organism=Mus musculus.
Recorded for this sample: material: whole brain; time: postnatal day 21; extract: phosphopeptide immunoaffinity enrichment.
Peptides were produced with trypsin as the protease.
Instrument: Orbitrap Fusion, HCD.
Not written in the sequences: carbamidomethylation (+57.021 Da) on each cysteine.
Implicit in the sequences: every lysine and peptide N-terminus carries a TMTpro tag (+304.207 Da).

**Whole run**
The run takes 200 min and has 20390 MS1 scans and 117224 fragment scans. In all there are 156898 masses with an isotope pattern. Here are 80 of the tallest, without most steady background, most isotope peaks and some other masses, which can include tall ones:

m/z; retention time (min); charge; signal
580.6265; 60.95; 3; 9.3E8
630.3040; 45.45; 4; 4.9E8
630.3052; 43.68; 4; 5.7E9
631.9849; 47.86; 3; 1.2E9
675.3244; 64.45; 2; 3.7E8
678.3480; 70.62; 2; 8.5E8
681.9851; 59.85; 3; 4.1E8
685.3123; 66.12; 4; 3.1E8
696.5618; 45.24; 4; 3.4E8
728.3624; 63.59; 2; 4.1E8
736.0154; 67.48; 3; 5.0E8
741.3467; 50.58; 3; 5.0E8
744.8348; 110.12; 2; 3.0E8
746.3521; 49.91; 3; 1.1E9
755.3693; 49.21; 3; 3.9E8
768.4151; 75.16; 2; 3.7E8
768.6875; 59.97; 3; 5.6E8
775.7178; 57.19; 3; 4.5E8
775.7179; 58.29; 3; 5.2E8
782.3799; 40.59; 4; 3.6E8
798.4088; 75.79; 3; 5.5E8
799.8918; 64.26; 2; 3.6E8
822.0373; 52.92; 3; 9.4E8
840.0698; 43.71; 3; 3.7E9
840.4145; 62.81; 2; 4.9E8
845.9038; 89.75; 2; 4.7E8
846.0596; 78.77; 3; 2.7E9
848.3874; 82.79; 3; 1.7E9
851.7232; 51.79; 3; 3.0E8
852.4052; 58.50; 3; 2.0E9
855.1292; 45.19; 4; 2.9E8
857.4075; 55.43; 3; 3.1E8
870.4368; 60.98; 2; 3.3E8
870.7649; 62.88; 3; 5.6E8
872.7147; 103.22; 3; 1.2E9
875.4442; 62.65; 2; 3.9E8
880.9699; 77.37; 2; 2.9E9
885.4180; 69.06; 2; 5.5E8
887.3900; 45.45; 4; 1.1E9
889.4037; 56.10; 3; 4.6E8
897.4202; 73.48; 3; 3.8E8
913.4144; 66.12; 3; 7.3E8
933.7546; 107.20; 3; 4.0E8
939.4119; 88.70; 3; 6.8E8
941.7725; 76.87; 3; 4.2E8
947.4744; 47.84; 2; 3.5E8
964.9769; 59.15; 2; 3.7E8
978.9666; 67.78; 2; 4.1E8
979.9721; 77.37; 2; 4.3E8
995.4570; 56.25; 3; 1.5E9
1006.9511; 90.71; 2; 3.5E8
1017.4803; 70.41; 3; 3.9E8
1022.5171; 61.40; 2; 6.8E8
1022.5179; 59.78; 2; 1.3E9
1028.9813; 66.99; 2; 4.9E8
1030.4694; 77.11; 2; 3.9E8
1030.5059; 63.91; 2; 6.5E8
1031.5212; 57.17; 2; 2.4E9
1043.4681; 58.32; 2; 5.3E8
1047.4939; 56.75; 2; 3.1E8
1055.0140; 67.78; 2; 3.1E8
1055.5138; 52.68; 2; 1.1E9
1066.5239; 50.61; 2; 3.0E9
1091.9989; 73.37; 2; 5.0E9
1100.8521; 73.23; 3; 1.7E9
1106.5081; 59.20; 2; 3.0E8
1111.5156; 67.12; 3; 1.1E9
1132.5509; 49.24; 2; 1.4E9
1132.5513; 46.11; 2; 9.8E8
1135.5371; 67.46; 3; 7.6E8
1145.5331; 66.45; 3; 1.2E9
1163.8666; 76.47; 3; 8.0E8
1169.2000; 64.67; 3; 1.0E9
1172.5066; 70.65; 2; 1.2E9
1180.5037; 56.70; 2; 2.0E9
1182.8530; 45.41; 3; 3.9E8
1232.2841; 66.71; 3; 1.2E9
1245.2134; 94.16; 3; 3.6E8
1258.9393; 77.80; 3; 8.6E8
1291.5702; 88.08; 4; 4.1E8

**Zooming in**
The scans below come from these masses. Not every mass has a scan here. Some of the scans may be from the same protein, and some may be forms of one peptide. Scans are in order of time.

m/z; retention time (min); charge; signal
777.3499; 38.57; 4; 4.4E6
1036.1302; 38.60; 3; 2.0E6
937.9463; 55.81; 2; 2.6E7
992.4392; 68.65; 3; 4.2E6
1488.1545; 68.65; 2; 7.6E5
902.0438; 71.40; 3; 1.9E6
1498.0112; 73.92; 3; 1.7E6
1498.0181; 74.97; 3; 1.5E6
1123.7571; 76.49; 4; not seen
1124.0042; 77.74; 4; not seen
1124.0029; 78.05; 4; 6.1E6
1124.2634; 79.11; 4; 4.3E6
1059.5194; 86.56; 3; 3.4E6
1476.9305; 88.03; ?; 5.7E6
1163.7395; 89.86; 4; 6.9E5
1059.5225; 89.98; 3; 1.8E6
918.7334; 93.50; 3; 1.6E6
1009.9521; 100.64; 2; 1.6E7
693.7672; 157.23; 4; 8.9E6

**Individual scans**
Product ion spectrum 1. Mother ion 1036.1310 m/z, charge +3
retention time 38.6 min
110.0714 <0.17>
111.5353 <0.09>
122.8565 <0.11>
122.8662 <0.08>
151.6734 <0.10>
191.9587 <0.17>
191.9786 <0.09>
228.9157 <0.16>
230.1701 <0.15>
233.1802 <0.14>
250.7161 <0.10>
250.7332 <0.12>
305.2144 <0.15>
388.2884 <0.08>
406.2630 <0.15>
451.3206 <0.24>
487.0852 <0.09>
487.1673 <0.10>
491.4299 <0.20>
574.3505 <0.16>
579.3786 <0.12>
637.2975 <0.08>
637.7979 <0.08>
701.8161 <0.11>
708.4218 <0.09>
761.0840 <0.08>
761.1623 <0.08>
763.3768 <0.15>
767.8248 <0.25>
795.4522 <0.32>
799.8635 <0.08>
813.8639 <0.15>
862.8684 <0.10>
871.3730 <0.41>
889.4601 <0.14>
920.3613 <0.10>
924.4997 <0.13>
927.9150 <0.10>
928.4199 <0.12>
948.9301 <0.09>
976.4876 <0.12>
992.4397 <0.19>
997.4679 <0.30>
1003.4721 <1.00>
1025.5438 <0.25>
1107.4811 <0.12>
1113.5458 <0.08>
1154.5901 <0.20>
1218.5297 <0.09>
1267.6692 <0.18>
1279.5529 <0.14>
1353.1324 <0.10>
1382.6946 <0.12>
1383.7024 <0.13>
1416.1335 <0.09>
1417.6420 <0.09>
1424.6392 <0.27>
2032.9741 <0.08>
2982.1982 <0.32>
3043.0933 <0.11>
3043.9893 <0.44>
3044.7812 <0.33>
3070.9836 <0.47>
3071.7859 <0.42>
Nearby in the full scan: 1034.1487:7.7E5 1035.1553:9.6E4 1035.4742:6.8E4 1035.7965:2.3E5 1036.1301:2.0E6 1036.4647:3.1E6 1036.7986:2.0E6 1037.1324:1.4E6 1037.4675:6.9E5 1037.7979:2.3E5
Interpreted peaks: precursor-H3PO4+++ 1003.4721 | b13-H3PO4++ 871.3730 | y4 795.4522 | y6 1025.5438 | y1 451.3206 | y7 1154.5901 | b15-H3PO4++ 992.4397 | y8 1267.6692 | H immonium 110.0714 | b3-H3PO4 574.3505 | b12-H3PO4++ 813.8639 | b1 406.2630 | cleaved tag 305.2144 | b20-H3PO4++ 1279.5529 | b6-H3PO4 889.4601 | y9 13C 1383.7024 | y5 924.4997 | b14-H3PO4++ 13C 928.4199 | b7-H3PO4 976.4876 | y9 1382.6946 | b17-H3PO4++ 1107.4811 | y2 579.3786 | b10-H3PO4++ 701.8161 | b13++ 920.3613 | b14-H3PO4++ 927.9150 | y3 708.4218 | b9-H3PO4++ 13C 637.7979 | b8-H3PO4 1113.5458 | b9-H3PO4++ 637.2975
Candidates, best first:
1. TVS[Phospho]GEESHCESHDLETESEQK [95%]

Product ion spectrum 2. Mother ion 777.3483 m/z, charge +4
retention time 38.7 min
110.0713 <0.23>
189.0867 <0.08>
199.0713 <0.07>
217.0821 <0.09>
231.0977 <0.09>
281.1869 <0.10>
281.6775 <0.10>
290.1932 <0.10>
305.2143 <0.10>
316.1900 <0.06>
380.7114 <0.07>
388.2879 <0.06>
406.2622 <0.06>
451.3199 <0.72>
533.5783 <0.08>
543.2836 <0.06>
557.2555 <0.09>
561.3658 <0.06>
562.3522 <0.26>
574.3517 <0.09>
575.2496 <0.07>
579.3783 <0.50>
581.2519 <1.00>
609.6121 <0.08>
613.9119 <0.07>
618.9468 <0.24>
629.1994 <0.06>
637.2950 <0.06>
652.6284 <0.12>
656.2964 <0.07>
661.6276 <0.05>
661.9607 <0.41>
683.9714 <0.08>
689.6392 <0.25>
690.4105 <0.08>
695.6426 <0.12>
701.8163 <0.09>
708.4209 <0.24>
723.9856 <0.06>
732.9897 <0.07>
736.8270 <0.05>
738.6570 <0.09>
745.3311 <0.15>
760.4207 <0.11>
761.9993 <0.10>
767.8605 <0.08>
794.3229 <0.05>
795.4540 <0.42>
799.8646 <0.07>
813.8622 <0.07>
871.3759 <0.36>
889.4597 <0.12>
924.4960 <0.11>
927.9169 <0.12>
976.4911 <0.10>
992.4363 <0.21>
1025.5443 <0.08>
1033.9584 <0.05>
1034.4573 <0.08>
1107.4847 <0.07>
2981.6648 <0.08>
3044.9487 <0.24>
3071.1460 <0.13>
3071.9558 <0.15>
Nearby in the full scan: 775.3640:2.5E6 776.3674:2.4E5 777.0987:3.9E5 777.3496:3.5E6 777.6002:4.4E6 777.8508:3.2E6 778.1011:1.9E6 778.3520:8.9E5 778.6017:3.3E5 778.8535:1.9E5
The same neutral mass as scan 1, in a different charge state and at about the same time. Recurring here: scan 1's b1, y1, y2, y3, y4, y5 and y6.
Interpreted peaks: y1 451.3199 | y2 579.3783 | y4 795.4540 | b13-H3PO4++ 871.3759 | y2-NH3 562.3522 | y3 708.4209 | H immonium 110.0713 | b15-H3PO4++ 992.4363 | b11-H3PO4++ 745.3311 | b6-H3PO4 889.4597 | b14-H3PO4++ 927.9169 | b5-H3PO4 760.4207 | y5 924.4960 | b7-H3PO4 976.4911 | y2-NH3++ 281.6775 | cleaved tag 305.2143 | y2++ 290.1932 | b3-H3PO4 574.3517 | internal-ET 231.0977 | internal-ES 217.0821 | b10-H3PO4++ 701.8163 | y6 1025.5443 | internal-ES-CO 189.0867 | y3-H2O 690.4105 | b13+++ 613.9119 | internal-ES-H2O 199.0713 | b12-H3PO4++ 813.8622 | b17-H3PO4++ 1107.4847 | y2-H2O 561.3658 | b9-H3PO4++ 637.2950 | b1 406.2622 | b11++ 794.3229
Candidates, best first:
1. TVS[Phospho]GEESHCESHDLETESEQK [98%]

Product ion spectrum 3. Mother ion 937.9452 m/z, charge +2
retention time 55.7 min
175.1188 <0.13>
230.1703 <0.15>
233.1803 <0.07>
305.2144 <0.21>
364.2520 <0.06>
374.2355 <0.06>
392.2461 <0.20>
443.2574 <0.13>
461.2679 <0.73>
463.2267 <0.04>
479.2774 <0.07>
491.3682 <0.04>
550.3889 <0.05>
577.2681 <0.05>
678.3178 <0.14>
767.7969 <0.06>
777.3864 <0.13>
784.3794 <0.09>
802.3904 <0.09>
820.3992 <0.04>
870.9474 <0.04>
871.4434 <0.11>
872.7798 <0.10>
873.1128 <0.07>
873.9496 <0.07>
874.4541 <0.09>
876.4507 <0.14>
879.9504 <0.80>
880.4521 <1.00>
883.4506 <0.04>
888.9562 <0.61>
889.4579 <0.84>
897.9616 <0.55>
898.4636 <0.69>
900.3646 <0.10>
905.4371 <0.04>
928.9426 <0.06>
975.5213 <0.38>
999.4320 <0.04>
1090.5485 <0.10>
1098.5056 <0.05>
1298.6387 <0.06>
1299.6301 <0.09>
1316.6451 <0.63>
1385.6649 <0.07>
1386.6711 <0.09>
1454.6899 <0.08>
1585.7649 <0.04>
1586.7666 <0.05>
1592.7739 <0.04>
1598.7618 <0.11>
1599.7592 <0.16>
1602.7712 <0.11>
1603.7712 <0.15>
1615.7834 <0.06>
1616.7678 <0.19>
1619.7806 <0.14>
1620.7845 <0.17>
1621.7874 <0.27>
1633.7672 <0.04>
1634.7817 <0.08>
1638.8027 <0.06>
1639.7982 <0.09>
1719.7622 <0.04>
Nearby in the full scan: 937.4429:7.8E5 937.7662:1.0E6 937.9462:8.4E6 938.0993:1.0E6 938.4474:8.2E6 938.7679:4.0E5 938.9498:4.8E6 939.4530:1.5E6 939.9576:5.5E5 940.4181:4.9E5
Interpreted peaks: precursor-H3PO4++ 13C 889.4579 | b2-H3PO4 461.2679 | y12 1316.6451 | precursor-H3PO4++ 888.9562 | y9 975.5213 | cleaved tag 305.2144 | b1 392.2461 | y8 876.4507 | y6 678.3178 | y1 175.1188 | y7 777.3864 | b5 900.3646 | y10 1090.5485 | y12-NH3 1299.6301 | y13-H3PO4 13C 1386.6711 | b5-H3PO4 802.3904 | y13-H3PO4 1385.6649 | a1 364.2520 | precursor-H2O++ 928.9426 | y5 577.2681 | b7 1098.5056 | y4 463.2267 | b6 999.4320
Candidates, best first:
1. SS[Phospho]PEDVVVTNSSNR [99%]

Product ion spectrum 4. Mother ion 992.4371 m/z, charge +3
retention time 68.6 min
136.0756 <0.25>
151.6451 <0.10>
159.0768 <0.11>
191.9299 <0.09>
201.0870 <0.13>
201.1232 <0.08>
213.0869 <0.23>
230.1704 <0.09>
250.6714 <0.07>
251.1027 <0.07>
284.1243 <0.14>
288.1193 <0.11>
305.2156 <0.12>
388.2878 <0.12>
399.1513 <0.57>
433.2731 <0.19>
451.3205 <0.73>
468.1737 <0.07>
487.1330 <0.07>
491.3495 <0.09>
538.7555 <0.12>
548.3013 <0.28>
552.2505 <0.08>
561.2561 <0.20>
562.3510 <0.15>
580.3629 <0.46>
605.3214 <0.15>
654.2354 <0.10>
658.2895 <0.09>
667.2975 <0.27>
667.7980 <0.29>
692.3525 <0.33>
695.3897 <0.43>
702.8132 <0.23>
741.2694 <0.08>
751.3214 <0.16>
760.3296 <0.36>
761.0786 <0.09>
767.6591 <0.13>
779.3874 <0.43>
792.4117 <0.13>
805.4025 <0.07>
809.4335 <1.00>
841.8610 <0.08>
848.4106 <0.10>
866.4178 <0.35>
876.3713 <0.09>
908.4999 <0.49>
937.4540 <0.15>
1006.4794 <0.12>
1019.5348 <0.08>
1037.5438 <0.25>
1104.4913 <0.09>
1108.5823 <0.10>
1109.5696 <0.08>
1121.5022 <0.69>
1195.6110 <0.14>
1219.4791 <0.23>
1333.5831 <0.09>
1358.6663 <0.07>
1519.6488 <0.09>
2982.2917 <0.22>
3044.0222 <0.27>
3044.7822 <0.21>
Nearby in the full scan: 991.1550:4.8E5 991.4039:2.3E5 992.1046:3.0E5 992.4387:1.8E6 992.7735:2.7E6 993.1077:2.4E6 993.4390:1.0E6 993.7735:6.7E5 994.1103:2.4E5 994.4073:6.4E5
Interpreted peaks: y4 809.4335 | y1 451.3205 | b9-H3PO4 1121.5022 | internal-DPDA 399.1513 | y5 908.4999 | y2 580.3629 | y3 695.3897 | b5 779.3874 | b6 866.4178 | b4 692.3525 | b2 548.3013 | y6 1037.5438 | Y immonium 136.0756 | b9 1219.4791 | internal-DP 213.0869 | b1 433.2731 | y2-H2O 562.3510 | b3 605.3214 | b7 937.4540 | y8 1195.6110 | internal-PDA 284.1243 | internal-AE 201.0870 | y4-NH3 792.4117 | b8-H3PO4 1006.4794 | cleaved tag 305.2156 | internal-SA 159.0768 | internal-SAE 288.1193 | b6-H2O 848.4106 | y7 1108.5823 | b11-H3PO4 1333.5831 | b13-H3PO4 1519.6488 | y6-H2O 1019.5348 | y9 1358.6663 | internal-YS 251.1027
Candidates, best first:
1. QDGSSSAS[Phospho]DPDADYSAEVNDEK [99%]

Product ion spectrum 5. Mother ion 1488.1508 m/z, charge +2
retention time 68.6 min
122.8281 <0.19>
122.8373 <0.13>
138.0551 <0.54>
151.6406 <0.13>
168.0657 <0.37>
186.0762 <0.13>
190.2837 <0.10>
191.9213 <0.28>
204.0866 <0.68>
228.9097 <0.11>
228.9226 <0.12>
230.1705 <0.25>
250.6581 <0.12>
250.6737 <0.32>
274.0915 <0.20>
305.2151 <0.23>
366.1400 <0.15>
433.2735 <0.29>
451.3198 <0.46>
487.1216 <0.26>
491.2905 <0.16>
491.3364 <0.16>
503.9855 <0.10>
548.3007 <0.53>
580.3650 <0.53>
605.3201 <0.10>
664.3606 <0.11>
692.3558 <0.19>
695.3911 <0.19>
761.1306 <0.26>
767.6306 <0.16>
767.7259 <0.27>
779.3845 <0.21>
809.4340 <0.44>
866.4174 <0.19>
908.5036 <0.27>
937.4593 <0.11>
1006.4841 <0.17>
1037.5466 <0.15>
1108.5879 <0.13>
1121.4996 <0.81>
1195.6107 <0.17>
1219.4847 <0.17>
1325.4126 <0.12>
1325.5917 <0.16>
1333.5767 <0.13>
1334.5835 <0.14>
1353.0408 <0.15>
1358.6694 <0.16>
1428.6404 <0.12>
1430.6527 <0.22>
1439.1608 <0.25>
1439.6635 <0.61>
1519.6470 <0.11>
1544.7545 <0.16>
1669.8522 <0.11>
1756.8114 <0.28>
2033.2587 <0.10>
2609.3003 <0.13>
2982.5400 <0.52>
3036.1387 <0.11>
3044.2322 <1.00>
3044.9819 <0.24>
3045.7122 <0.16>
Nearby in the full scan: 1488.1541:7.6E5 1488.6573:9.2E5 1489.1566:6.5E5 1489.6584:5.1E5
Same neutral mass as scan 4, in a different charge state and at about the same time. Shared peaks include scan 4's y2, y3, y4, y5, y6, y7, y8 and y9.
Interpreted peaks: b9-H3PO4 1121.4996 | precursor-H3PO4++ 13C 1439.6635 | b2 548.3007 | y2 580.3650 | y1 451.3198 | y4 809.4340 | b1 433.2735 | y13 1756.8114 | y5 908.5036 | precursor-H3PO4++ 1439.1608 | cleaved tag 305.2151 | b5 779.3845 | y3 695.3911 | b6 866.4174 | b4 692.3558 | b8-H3PO4 1006.4841 | b9 1219.4847 | y8 1195.6107 | y9 1358.6694 | y11 1544.7545 | y6 1037.5466 | b11-H3PO4 13C 1334.5835 | y7 1108.5879 | b11-H3PO4 1333.5767 | b7 937.4593 | a4 664.3606 | b13-H3PO4 1519.6470 | b3 605.3201
Candidates, best first:
1. QDGSSSAS[Phospho]DPDADYSAEVNDEK [99%]

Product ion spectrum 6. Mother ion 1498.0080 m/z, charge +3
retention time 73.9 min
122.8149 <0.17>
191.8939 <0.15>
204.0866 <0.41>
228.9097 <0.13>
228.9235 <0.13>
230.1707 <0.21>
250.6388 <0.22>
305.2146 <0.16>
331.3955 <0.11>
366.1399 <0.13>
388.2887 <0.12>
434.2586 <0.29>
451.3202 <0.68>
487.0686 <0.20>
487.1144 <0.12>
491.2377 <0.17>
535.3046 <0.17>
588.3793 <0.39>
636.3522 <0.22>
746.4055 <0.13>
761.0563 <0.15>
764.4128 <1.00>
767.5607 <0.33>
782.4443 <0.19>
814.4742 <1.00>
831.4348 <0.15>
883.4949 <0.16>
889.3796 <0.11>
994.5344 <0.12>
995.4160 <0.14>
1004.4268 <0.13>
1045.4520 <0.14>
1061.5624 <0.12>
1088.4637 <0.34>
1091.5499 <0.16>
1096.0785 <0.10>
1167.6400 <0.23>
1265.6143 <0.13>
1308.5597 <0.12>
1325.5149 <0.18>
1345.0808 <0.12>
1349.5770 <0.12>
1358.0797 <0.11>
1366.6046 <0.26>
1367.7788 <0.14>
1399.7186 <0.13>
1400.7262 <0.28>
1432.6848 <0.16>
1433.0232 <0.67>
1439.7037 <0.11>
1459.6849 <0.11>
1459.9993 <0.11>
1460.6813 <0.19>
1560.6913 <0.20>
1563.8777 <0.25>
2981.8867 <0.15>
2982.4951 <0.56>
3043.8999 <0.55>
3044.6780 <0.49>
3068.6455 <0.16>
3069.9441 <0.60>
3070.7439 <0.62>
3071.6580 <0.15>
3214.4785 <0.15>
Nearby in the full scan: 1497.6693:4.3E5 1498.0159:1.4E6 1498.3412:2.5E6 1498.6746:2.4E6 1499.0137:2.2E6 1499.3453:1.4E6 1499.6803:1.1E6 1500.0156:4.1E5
Interpreted peaks: y4 814.4742 | b4 764.4128 | y1 451.3202 | y2 588.3793 | b17-H3PO4++ 1088.4637 | b1 434.2586 | b9 1366.6046 | y12-H3PO4 1563.8777 | y8-H3PO4 1167.6400 | b3 636.3522 | b11 1560.6913 | y12-H3PO4++ 782.4443 | b2 535.3046 | y5++ 491.2377 | b7 1091.5499 | cleaved tag 305.2146 | y5-H3PO4 883.4949 | y12++ 831.4348 | y10-H3PO4 1367.7788 | b15-H2O++ 995.4160 | b16-NH3++ 1045.4520 | y8 1265.6143 | b4-H2O 746.4055 | b15++ 1004.4268 | b9-NH3 1349.5770 | b13++ 889.3796
Candidates, best first:
1. ETTQPETCDGHGCETVS[Phospho]PSNSATPVSLGVQS[Phospho]PEHK [50%]
2. ETTQPETCDGHGCETVSPSNSAT[Phospho]PVSLGVQS[Phospho]PEHK [20%]
3. ETTQPETCDGHGCET[Phospho]VSPSNSATPVSLGVQS[Phospho]PEHK [20%]
These differ only in where the modification sits.

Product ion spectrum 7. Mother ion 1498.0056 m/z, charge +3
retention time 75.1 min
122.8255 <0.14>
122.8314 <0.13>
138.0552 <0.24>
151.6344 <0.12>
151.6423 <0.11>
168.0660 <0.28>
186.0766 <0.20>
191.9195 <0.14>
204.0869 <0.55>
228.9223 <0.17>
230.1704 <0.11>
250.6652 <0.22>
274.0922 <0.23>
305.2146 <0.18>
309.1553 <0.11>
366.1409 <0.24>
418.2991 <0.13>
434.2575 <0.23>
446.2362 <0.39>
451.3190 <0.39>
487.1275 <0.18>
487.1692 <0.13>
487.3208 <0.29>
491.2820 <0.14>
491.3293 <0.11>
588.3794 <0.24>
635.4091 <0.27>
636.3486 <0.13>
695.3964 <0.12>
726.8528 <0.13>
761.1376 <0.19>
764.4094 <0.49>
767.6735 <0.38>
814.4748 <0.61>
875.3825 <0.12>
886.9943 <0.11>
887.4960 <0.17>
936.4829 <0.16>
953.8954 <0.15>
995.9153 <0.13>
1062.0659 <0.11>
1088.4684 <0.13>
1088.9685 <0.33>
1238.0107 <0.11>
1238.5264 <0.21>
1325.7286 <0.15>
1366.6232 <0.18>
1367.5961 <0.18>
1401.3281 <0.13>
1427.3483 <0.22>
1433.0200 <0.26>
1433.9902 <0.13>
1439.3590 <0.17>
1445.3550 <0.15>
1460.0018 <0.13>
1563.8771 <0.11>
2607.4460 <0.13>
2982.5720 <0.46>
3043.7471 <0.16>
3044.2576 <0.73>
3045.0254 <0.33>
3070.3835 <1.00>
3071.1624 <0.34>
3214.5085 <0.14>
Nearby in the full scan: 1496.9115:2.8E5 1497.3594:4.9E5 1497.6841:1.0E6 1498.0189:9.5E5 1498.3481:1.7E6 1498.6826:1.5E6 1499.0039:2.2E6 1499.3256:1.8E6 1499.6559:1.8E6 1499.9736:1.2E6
Interpreted peaks: y4 814.4748 | b4 764.4094 | y1 451.3190 | b17-H3PO4++ 13C 1088.9685 | y2 588.3794 | b1 434.2575 | b9 1366.6232 | cleaved tag 305.2146 | b14++ 953.8954 | b17-H3PO4++ 1088.4684 | b15-NH3++ 995.9153 | b3 636.3486 | y12-H3PO4 1563.8771
Candidates, best first:
1. ETTQPETCDGHGCETVS[Phospho]PSNSATPVSLGVQS[Phospho]PEHK [50%]
2. ETTQPETCDGHGCET[Phospho]VSPSNSATPVSLGVQS[Phospho]PEHK [10%]
3. ETTQPETCDGHGCETVSPSNSAT[Phospho]PVSLGVQS[Phospho]PEHK [10%]
4. ETTQPETCDGHGCETVSPS[Phospho]NSATPVSLGVQS[Phospho]PEHK [5%]
These differ only in where the modification sits.

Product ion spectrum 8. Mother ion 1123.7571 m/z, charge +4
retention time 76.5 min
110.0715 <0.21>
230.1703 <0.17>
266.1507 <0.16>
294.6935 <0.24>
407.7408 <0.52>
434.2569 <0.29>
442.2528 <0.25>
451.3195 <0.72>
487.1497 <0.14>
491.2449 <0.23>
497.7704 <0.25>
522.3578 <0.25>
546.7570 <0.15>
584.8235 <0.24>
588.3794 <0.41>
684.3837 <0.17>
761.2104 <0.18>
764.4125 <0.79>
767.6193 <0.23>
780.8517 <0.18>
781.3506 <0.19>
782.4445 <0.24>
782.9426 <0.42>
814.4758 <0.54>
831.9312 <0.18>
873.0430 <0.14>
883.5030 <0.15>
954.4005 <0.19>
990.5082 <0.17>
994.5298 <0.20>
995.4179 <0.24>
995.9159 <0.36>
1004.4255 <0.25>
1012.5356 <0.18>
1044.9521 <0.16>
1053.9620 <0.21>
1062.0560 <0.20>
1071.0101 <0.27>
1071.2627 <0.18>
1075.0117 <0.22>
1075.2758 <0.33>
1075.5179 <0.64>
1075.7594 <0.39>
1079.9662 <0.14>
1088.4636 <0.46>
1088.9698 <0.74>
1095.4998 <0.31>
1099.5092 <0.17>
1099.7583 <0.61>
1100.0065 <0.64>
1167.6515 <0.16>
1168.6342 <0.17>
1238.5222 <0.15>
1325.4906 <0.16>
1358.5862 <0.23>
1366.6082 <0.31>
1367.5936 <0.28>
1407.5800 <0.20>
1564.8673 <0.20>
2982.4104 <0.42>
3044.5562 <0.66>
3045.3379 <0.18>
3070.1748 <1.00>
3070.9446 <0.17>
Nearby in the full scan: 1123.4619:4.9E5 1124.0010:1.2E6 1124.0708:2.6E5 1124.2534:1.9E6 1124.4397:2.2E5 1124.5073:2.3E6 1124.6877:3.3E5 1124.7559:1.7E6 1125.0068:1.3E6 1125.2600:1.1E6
Interpreted peaks: b4 764.4125 | b17-H3PO4++ 13C 1088.9698 | y1 451.3195 | y4 814.4758 | y4++ 407.7408 | b17-H3PO4++ 1088.4636 | y12-H3PO4++ 13C 782.9426 | y2 588.3794 | b15-NH3++ 995.9159 | b9 1366.6082 | b1 434.2569 | y5-H3PO4++ 442.2528 | b15++ 1004.4255 | b15-H2O++ 995.4179 | y12-H3PO4++ 782.4445 | y2++ 294.6935 | y5++ 491.2449 | H immonium 110.0715 | b16++ 1053.9620 | b23-NH3++ 1407.5800 | b11++ 13C 781.3506 | y17-H3PO4++ 1012.5356 | b11++ 780.8517 | y10-H3PO4++ 684.3837 | b6 990.5082 | y8-H3PO4 1167.6515 | b16-H2O++ 1044.9521 | y5-H3PO4 883.5030 | y6-NH3++ 546.7570
Candidates, best first:
1. ETTQPETCDGHGCETVS[Phospho]PSNSATPVSLGVQS[Phospho]PEHK [60%]
2. ETTQPETCDGHGCET[Phospho]VSPSNSATPVSLGVQS[Phospho]PEHK [15%]
3. ETTQPETCDGHGCETVSPSNSAT[Phospho]PVSLGVQS[Phospho]PEHK [5%]
These differ only in where the modification sits.

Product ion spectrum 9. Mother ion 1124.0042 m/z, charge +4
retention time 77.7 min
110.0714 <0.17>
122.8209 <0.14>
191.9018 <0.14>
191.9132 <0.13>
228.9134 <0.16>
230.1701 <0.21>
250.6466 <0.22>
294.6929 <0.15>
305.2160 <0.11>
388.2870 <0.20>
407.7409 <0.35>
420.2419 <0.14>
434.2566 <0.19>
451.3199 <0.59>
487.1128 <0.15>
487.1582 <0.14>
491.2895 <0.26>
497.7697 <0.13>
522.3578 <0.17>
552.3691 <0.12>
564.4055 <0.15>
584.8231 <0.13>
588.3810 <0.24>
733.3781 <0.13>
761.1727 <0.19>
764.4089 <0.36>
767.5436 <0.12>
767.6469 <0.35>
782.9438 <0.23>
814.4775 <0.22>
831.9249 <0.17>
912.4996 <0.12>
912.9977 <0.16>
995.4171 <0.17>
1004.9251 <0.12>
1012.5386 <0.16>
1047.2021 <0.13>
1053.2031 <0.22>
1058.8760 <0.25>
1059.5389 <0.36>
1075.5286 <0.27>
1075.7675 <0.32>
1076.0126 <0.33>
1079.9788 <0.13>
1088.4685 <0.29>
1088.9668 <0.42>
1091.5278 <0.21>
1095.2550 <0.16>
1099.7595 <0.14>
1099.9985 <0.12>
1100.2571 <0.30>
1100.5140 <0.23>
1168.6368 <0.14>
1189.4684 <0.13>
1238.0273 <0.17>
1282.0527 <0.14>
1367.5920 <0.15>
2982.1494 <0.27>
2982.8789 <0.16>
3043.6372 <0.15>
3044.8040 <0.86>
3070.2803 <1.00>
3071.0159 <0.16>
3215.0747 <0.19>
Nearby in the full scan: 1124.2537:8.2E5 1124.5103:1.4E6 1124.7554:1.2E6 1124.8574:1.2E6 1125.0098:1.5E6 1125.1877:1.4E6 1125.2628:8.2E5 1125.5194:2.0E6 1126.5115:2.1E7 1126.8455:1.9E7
Interpreted peaks: y1 451.3199 | b17-H3PO4++ 13C 1088.9668 | b4 764.4089 | y4++ 407.7409 | b17-H3PO4++ 1088.4685 | y2 588.3810 | y12-H3PO4++ 782.9438 | y4 814.4775 | b1 434.2566 | y12++ 831.9249 | H immonium 110.0714 | b15-H2O++ 995.4171 | y6-H3PO4 1012.5386 | y15-H3PO4++ 13C 912.9977 | y2++ 294.6929 | y8-H3PO4 1168.6368 | y8-H3PO4++ 584.8231 | y15-H3PO4++ 912.4996 | cleaved tag 305.2160
Candidates, best first:
1. ETTQPETCDGHGCETVS[Phospho]PSNSATPVSLGVQ[Deamidated]S[Phospho]PEHK [90%]

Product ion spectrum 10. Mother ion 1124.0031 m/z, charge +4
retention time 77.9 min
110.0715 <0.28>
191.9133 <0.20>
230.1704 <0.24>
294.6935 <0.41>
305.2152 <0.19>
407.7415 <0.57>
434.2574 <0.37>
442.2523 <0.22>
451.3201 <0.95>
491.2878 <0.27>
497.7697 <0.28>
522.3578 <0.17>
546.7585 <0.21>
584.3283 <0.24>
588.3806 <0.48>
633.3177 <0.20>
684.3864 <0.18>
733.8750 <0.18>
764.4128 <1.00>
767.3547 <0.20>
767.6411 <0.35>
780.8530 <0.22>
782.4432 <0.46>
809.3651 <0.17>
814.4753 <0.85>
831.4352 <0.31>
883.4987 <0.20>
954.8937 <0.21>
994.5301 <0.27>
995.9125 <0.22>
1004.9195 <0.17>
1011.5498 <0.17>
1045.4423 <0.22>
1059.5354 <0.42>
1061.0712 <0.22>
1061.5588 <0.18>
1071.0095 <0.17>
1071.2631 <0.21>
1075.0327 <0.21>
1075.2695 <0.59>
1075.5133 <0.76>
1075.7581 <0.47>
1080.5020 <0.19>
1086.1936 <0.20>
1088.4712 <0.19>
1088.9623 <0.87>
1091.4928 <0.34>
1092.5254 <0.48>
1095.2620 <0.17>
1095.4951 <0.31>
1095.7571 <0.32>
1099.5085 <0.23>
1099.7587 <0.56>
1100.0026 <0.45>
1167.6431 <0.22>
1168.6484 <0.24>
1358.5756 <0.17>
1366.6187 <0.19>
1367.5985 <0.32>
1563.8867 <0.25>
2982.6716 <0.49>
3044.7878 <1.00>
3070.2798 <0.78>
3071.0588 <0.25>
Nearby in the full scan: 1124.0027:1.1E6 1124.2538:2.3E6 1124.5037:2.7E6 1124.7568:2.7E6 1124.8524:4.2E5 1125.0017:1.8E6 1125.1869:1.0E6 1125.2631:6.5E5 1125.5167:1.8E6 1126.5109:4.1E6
Interpreted peaks: b4 764.4128 | y1 451.3201 | y4 814.4753 | y4++ 407.7415 | y2 588.3806 | y12-H3PO4++ 782.4432 | y2++ 294.6935 | b1 434.2574 | y12++ 831.4352 | H immonium 110.0715 | y12-H3PO4 1563.8867 | y8-H3PO4 13C 1168.6484 | y8-H3PO4++ 584.3283 | y8-H3PO4 1167.6431 | b11++ 780.8530 | y5-H3PO4++ 442.2523 | b16-NH3++ 1045.4423 | y18-H3PO4++ 1061.0712 | b15-NH3++ 995.9125 | y6-NH3++ 546.7585 | y8++ 633.3177 | y5-H3PO4 883.4987 | b9 1366.6187 | b17-H3PO4++ 1088.4712 | cleaved tag 305.2152 | y10-H3PO4++ 684.3864 | b12++ 809.3651 | y6-H3PO4 1011.5498
Candidates, best first:
1. ETTQPETCDGHGCETVS[Phospho]PSNSATPVSLGVQS[Phospho]PEHK at M+1 [65%]
2. ETTQPETCDGHGCET[Phospho]VSPSNSATPVSLGVQS[Phospho]PEHK at M+1 [10%]
3. ETTQPETCDGHGCET[Phospho]VSPSN[Deamidated]SATPVSLGVQS[Phospho]PEHK [10%]

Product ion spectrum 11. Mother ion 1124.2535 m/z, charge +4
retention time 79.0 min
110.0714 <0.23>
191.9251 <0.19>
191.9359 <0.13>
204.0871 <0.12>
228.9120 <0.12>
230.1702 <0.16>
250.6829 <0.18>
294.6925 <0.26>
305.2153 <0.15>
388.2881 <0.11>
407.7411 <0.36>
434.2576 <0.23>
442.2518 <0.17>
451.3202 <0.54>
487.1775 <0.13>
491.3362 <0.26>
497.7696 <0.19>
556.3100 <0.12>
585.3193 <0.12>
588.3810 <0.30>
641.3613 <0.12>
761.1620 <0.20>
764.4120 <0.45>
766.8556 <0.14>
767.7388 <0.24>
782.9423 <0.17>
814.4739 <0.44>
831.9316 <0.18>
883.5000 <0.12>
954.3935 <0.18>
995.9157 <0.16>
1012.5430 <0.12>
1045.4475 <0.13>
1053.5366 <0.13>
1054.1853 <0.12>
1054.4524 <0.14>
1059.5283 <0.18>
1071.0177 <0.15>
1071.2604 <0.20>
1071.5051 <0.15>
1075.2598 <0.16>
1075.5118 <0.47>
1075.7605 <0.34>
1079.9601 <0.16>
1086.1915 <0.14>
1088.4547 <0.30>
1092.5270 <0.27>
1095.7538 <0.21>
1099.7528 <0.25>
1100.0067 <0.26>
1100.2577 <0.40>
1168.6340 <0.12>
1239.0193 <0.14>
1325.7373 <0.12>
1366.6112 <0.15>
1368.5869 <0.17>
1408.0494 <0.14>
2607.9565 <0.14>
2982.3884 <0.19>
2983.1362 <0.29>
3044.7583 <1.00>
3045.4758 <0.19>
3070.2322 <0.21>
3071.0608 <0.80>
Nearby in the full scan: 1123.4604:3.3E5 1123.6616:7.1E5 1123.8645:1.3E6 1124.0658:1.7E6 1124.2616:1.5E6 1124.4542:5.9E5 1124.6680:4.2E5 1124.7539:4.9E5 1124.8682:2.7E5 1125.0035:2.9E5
Interpreted peaks: y1 451.3202 | b4 764.4120 | y4 814.4739 | y4++ 407.7411 | y2 588.3810 | y2++ 294.6925 | H immonium 110.0714 | b1 434.2576 | y5-H3PO4++ 442.2518 | b15-NH3++ 995.9157 | cleaved tag 305.2153 | b9 1366.6112 | b16-NH3++ 1045.4475 | y8-H3PO4 1168.6340 | y5-H3PO4 883.5000 | y6-H3PO4 1012.5430 | y9-H3PO4++ 641.3613 | y7-H3PO4++ 556.3100
Candidates, best first:
1. ETTQPETCDGHGCETVSPSNSATPVS[Phospho]LGVQ[Deamidated]S[Phospho]PEHK at M+1 [90%]

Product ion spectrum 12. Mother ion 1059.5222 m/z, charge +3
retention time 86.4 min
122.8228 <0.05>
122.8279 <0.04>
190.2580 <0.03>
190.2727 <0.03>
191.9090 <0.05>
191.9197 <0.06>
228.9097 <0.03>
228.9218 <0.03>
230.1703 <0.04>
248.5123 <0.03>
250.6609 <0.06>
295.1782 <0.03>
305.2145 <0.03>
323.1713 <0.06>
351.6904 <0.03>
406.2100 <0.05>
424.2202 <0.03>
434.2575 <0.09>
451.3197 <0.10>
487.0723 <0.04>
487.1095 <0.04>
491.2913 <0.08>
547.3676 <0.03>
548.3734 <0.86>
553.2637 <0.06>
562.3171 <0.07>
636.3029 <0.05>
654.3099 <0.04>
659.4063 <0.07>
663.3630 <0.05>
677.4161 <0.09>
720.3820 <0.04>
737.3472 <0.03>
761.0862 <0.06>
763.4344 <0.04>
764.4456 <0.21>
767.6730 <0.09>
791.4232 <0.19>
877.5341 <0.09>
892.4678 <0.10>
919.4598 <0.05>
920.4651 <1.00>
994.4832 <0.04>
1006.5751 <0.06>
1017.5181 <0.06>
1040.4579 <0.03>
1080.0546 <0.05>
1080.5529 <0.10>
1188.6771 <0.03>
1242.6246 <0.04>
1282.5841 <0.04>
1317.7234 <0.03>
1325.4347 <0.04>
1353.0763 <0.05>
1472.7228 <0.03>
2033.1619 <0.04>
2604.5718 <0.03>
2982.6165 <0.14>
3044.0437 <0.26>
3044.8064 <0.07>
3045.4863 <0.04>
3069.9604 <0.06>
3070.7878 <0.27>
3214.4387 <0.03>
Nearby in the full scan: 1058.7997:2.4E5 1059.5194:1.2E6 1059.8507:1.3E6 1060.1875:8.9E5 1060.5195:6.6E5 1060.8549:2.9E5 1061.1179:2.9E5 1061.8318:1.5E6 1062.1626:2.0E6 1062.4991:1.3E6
Interpreted peaks: b7 920.4651 | y2 548.3734 | y4 764.4456 | b6 791.4232 | y1 451.3197 | a7 892.4678 | y17-H3PO4++ 13C 1080.5529 | y3 677.4161 | y5 877.5341 | b1 434.2575 | y3-H2O 659.4063 | b3 562.3171 | b8 1017.5181 | internal-PPQTE 553.2637 | y6 1006.5751 | internal-PPQ 323.1713 | y17-H3PO4++ 1080.0546 | b4 663.3630 | b10 1242.6246 | b5 720.3820 | internal-PPQTET 654.3099 | cleaved tag 305.2145 | internal-PPQT 424.2202 | b12 1472.7228 | y8-H3PO4 1188.6771 | y9-H3PO4 1317.7234
Candidates, best first:
1. EGATGAEPPQTETTSES[Phospho]LELSEPK [70%]
2. EGATGAEPPQTETTS[Phospho]ESLELSEPK [15%]
3. EGATGAEPPQTET[Phospho]TSESLELSEPK [5%]
4. EGATGAEPPQTETT[Phospho]SESLELSEPK [5%]
These differ only in where the modification sits.

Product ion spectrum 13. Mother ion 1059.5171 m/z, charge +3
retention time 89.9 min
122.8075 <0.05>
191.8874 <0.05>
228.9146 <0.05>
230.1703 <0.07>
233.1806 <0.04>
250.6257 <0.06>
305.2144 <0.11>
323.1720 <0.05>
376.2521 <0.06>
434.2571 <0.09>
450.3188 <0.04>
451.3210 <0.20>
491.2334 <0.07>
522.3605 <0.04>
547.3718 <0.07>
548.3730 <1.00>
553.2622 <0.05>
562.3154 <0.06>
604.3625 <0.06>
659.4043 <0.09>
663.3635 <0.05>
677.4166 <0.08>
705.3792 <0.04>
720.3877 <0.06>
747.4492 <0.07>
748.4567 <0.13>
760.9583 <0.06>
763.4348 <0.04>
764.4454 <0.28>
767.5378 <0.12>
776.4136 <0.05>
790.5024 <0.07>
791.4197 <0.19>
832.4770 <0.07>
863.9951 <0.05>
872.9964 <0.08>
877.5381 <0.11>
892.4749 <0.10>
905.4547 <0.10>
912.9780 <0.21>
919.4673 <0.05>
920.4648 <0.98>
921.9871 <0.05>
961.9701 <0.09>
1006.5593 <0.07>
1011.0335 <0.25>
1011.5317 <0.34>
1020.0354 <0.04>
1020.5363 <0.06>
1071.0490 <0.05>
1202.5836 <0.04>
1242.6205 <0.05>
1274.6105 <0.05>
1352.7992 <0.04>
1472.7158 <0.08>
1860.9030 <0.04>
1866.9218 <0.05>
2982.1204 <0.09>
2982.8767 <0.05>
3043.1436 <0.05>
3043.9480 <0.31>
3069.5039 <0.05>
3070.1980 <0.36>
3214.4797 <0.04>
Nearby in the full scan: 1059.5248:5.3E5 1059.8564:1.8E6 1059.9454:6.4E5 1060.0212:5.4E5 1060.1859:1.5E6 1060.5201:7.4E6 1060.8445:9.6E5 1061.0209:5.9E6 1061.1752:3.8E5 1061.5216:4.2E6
Interpreted peaks: y2 548.3730 | b7 920.4648 | y4 764.4454 | y1 451.3210 | b6 791.4197 | y5 877.5381 | cleaved tag 305.2144 | a7 892.4749 | b1 434.2571 | y3-H2O 659.4043 | b12 1472.7158 | y3 677.4166 | b5 720.3877 | b3 562.3154 | b4 663.3635 | internal-PPQ 323.1720 | internal-PPQTE 553.2622 | b10 1242.6205
Candidates, best first:
1. EGATGAEPPQTETTSES[Phospho]LELSEPK [35%]
2. EGATGAEPPQTETTS[Phospho]ESLELSEPK [30%]
3. EGATGAEPPQTETT[Phospho]SESLELSEPK [15%]
4. EGATGAEPPQTET[Phospho]TSESLELSEPK [10%]
These differ only in where the modification sits.

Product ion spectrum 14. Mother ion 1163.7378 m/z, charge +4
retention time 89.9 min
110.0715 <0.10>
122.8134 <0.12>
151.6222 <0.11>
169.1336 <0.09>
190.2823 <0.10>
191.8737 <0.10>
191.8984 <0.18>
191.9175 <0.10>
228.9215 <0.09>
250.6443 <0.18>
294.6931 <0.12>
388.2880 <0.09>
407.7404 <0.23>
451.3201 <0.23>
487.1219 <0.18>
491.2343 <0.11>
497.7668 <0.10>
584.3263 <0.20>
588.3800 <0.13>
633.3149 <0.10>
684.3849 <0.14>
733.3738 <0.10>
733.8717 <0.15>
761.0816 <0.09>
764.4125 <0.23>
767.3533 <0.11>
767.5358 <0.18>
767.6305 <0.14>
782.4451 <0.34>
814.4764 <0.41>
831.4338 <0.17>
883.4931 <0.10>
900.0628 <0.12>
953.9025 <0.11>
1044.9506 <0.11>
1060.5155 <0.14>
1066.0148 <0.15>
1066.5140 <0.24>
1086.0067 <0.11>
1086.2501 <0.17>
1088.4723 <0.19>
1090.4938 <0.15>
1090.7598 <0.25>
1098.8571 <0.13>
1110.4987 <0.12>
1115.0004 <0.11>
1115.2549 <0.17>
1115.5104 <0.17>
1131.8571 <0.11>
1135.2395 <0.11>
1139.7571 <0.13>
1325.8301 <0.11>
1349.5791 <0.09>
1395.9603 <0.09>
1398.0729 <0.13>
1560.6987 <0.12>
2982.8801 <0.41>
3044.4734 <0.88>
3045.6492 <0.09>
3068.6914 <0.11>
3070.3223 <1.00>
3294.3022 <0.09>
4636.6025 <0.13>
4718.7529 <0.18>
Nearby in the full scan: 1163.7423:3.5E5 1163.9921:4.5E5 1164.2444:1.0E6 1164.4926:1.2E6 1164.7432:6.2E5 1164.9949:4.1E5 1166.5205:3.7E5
Interpreted peaks: y4 814.4764 | y12-H3PO4++ 782.4451 | b4 764.4125 | y4++ 407.7404 | y1 451.3201 | y8-H3PO4++ 584.3263 | b17-H3PO4++ 1088.4723 | y12++ 831.4338 | y10++ 13C 733.8717 | y10-H3PO4++ 684.3849 | y2 588.3800 | y2++ 294.6931 | b11 1560.6987 | b14++ 953.9025 | b16-H2O++ 1044.9506 | y8++ 633.3149 | y10++ 733.3738 | H immonium 110.0715 | y5-H3PO4 883.4931 | b9-NH3 1349.5791
Candidates, best first:
1. ETTQPETCDGHGCETVS[Phospho]PSNS[Phospho]AT[Phospho]PVSLGVQS[Phospho]PEHK [25%]
2. ETTQPETCDGHGCETVS[Phospho]PS[Phospho]NSAT[Phospho]PVSLGVQS[Phospho]PEHK [20%]
3. ETTQPETCDGHGCET[Phospho]VS[Phospho]PSNS[Phospho]ATPVSLGVQS[Phospho]PEHK [10%]
4. ETTQPETCDGHGCET[Phospho]VS[Phospho]PS[Phospho]NSATPVSLGVQS[Phospho]PEHK [10%]
These differ only in where the modification sits.

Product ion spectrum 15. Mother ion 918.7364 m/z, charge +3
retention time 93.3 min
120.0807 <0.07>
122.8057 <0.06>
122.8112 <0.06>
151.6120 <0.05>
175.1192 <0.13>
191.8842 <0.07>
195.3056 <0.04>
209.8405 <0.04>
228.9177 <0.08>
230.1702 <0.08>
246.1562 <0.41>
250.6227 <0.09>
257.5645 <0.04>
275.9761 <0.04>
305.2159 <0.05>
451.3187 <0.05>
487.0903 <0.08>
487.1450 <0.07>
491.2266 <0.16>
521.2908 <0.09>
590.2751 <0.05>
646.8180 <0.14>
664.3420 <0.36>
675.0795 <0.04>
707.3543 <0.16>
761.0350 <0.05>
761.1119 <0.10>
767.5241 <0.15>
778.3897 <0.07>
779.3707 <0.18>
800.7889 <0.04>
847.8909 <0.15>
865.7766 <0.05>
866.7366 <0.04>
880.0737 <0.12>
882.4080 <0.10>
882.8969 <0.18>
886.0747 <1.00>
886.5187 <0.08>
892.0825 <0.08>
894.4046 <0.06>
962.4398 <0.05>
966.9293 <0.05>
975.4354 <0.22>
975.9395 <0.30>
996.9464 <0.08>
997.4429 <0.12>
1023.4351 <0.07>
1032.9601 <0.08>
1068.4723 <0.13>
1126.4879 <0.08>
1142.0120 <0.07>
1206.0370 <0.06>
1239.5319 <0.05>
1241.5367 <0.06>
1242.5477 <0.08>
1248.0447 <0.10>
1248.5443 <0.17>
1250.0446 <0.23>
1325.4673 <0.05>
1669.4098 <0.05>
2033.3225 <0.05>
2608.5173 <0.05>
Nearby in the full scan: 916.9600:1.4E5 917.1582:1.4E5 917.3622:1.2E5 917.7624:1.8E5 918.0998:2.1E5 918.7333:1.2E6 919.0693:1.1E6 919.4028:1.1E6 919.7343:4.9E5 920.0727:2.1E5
Interpreted peaks: precursor-H3PO4+++ 886.0747 | y2 246.1562 | y6 664.3420 | y17-H3PO4++ 13C 975.9395 | y17-H3PO4++ 975.4354 | y7 779.3707 | b4 707.3543 | y14++ 847.8909 | y11++ 646.8180 | y1 175.1192 | y19-H3PO4++ 1068.4723 | b15-H3PO4++ 13C 997.4429 | y15-H3PO4++ 882.4080 | b2 521.2908 | y18-H3PO4++ 1032.9601 | b15-H3PO4++ 996.9464 | F immonium 120.0807 | y9 1023.4351 | b5 778.3897 | b19-H3PO4++ 1206.0370 | y8 894.4046 | b7-H3PO4 962.4398 | cleaved tag 305.2159 | y10++ 590.2751
Candidates, best first:
1. TDADADS[Phospho]WSEIREDDAAFEAR [98%]

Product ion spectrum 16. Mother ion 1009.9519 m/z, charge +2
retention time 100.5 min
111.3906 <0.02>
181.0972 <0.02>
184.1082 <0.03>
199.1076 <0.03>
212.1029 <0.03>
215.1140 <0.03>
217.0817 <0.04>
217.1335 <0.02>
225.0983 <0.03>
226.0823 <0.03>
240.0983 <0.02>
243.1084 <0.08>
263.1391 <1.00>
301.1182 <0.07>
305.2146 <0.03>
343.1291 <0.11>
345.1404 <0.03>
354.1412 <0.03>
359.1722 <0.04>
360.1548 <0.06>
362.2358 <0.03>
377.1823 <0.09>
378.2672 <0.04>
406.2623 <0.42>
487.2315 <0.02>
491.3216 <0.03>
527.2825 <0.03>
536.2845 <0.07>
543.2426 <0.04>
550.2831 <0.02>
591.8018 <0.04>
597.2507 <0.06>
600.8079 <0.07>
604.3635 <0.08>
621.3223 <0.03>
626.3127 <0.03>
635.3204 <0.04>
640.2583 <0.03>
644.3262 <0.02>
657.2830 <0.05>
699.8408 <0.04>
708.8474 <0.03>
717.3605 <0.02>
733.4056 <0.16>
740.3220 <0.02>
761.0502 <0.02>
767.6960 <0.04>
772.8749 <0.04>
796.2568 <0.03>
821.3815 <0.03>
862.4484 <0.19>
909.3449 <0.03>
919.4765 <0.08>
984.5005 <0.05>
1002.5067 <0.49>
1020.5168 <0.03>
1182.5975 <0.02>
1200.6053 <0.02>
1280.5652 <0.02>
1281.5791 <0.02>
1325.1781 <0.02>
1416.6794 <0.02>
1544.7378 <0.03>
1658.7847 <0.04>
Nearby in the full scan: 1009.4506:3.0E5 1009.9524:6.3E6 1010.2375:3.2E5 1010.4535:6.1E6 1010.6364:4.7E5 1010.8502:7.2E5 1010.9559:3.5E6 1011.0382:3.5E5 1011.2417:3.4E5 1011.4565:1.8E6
Interpreted peaks: y2 263.1391 | b7-H3PO4 1002.5067 | b1 406.2623 | b5 862.4484 | b4 733.4056 | y3 377.1823 | b6 919.4765 | internal-QN 243.1084 | b3 604.3635 | y3-NH3 360.1548 | internal-PTSEQN 657.2830 | a1 378.2672 | y3-H2O 359.1722 | b13-H3PO4 1658.7847 | internal-PTSEQ 543.2426 | internal-SE 217.0817 | cleaved tag 305.2146 | internal-NP 212.1029 | internal-PT 199.1076 | internal-SEQ 345.1404 | internal-QN-CO 215.1140 | internal-NP-CO 184.1082 | b12-H3PO4 1544.7378 | b9-H3PO4 1200.6053 | b9-H2O 13C 1281.5791 | b9-H2O 1280.5652 | y4-H2O 487.2315 | internal-PT-H2O 181.0972 | b11-H3PO4 1416.6794
Candidates, best first:
1. TPTEEGT[Phospho]PTSEQNPF [90%]
2. TPTEEGTPT[Phospho]SEQNPF [10%]
These differ only in where the modification sits.

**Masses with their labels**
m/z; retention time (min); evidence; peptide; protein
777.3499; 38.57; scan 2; TVS[Phospho]GEESHCESHDLETESEQK; Ank2
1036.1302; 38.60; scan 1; TVS[Phospho]GEESHCESHDLETESEQK; Ank2
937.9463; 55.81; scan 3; SS[Phospho]PEDVVVTNSSNR; Ank2
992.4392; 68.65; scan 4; QDGSSSAS[Phospho]DPDADYSAEVNDEK; Ank2
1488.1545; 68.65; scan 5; QDGSSSAS[Phospho]DPDADYSAEVNDEK; Ank2
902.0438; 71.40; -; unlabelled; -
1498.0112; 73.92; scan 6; ETTQPETCDGHGCETVS[Phospho]PSNSATPVSLGVQS[Phospho]PEHK (site uncertain); Ank2
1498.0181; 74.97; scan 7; ETTQPETCDGHGCETVS[Phospho]PSNSATPVSLGVQS[Phospho]PEHK (uncertain); Ank2, if the peptide is right
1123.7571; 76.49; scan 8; ETTQPETCDGHGCETVS[Phospho]PSNSATPVSLGVQS[Phospho]PEHK (site uncertain); Ank2
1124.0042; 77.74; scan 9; ETTQPETCDGHGCETVS[Phospho]PSNSATPVSLGVQ[Deamidated]S[Phospho]PEHK; Ank2
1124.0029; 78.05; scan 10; ETTQPETCDGHGCETVS[Phospho]PSNSATPVSLGVQS[Phospho]PEHK at M+1 (modification uncertain); Ank2
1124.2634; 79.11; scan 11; ETTQPETCDGHGCETVSPSNSATPVS[Phospho]LGVQ[Deamidated]S[Phospho]PEHK at M+1; Ank2
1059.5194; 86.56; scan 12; EGATGAEPPQTETTSES[Phospho]LELSEPK (site uncertain); Ank2
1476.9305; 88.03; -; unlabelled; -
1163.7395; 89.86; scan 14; ETTQPETCDGHGCETVS[Phospho]PSNS[Phospho]AT[Phospho]PVSLGVQS[Phospho]PEHK (only a guess); Ank2, if the peptide is right
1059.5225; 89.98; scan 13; EGATGAEPPQTETTSES[Phospho]LELSEPK (site uncertain); Ank2
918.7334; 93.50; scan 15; TDADADS[Phospho]WSEIREDDAAFEAR; Ank2
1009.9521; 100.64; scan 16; TPTEEGT[Phospho]PTSEQNPF (site uncertain); Ank2
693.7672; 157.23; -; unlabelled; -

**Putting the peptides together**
- Scans 1, 2, 3, 4, 5, 6, 8, 9, 10, 11, 12, 13, 15 and 16: 7 peptides of Ankyrin-2 (Ank2, Q8C8R3). These scans cover residues 2576-2597, 2725-2759, 2923-2957, 2995-3015, 3044-3058 and 3106-3129 of its 3898 residues. Scans 7 and 14 may belong here too.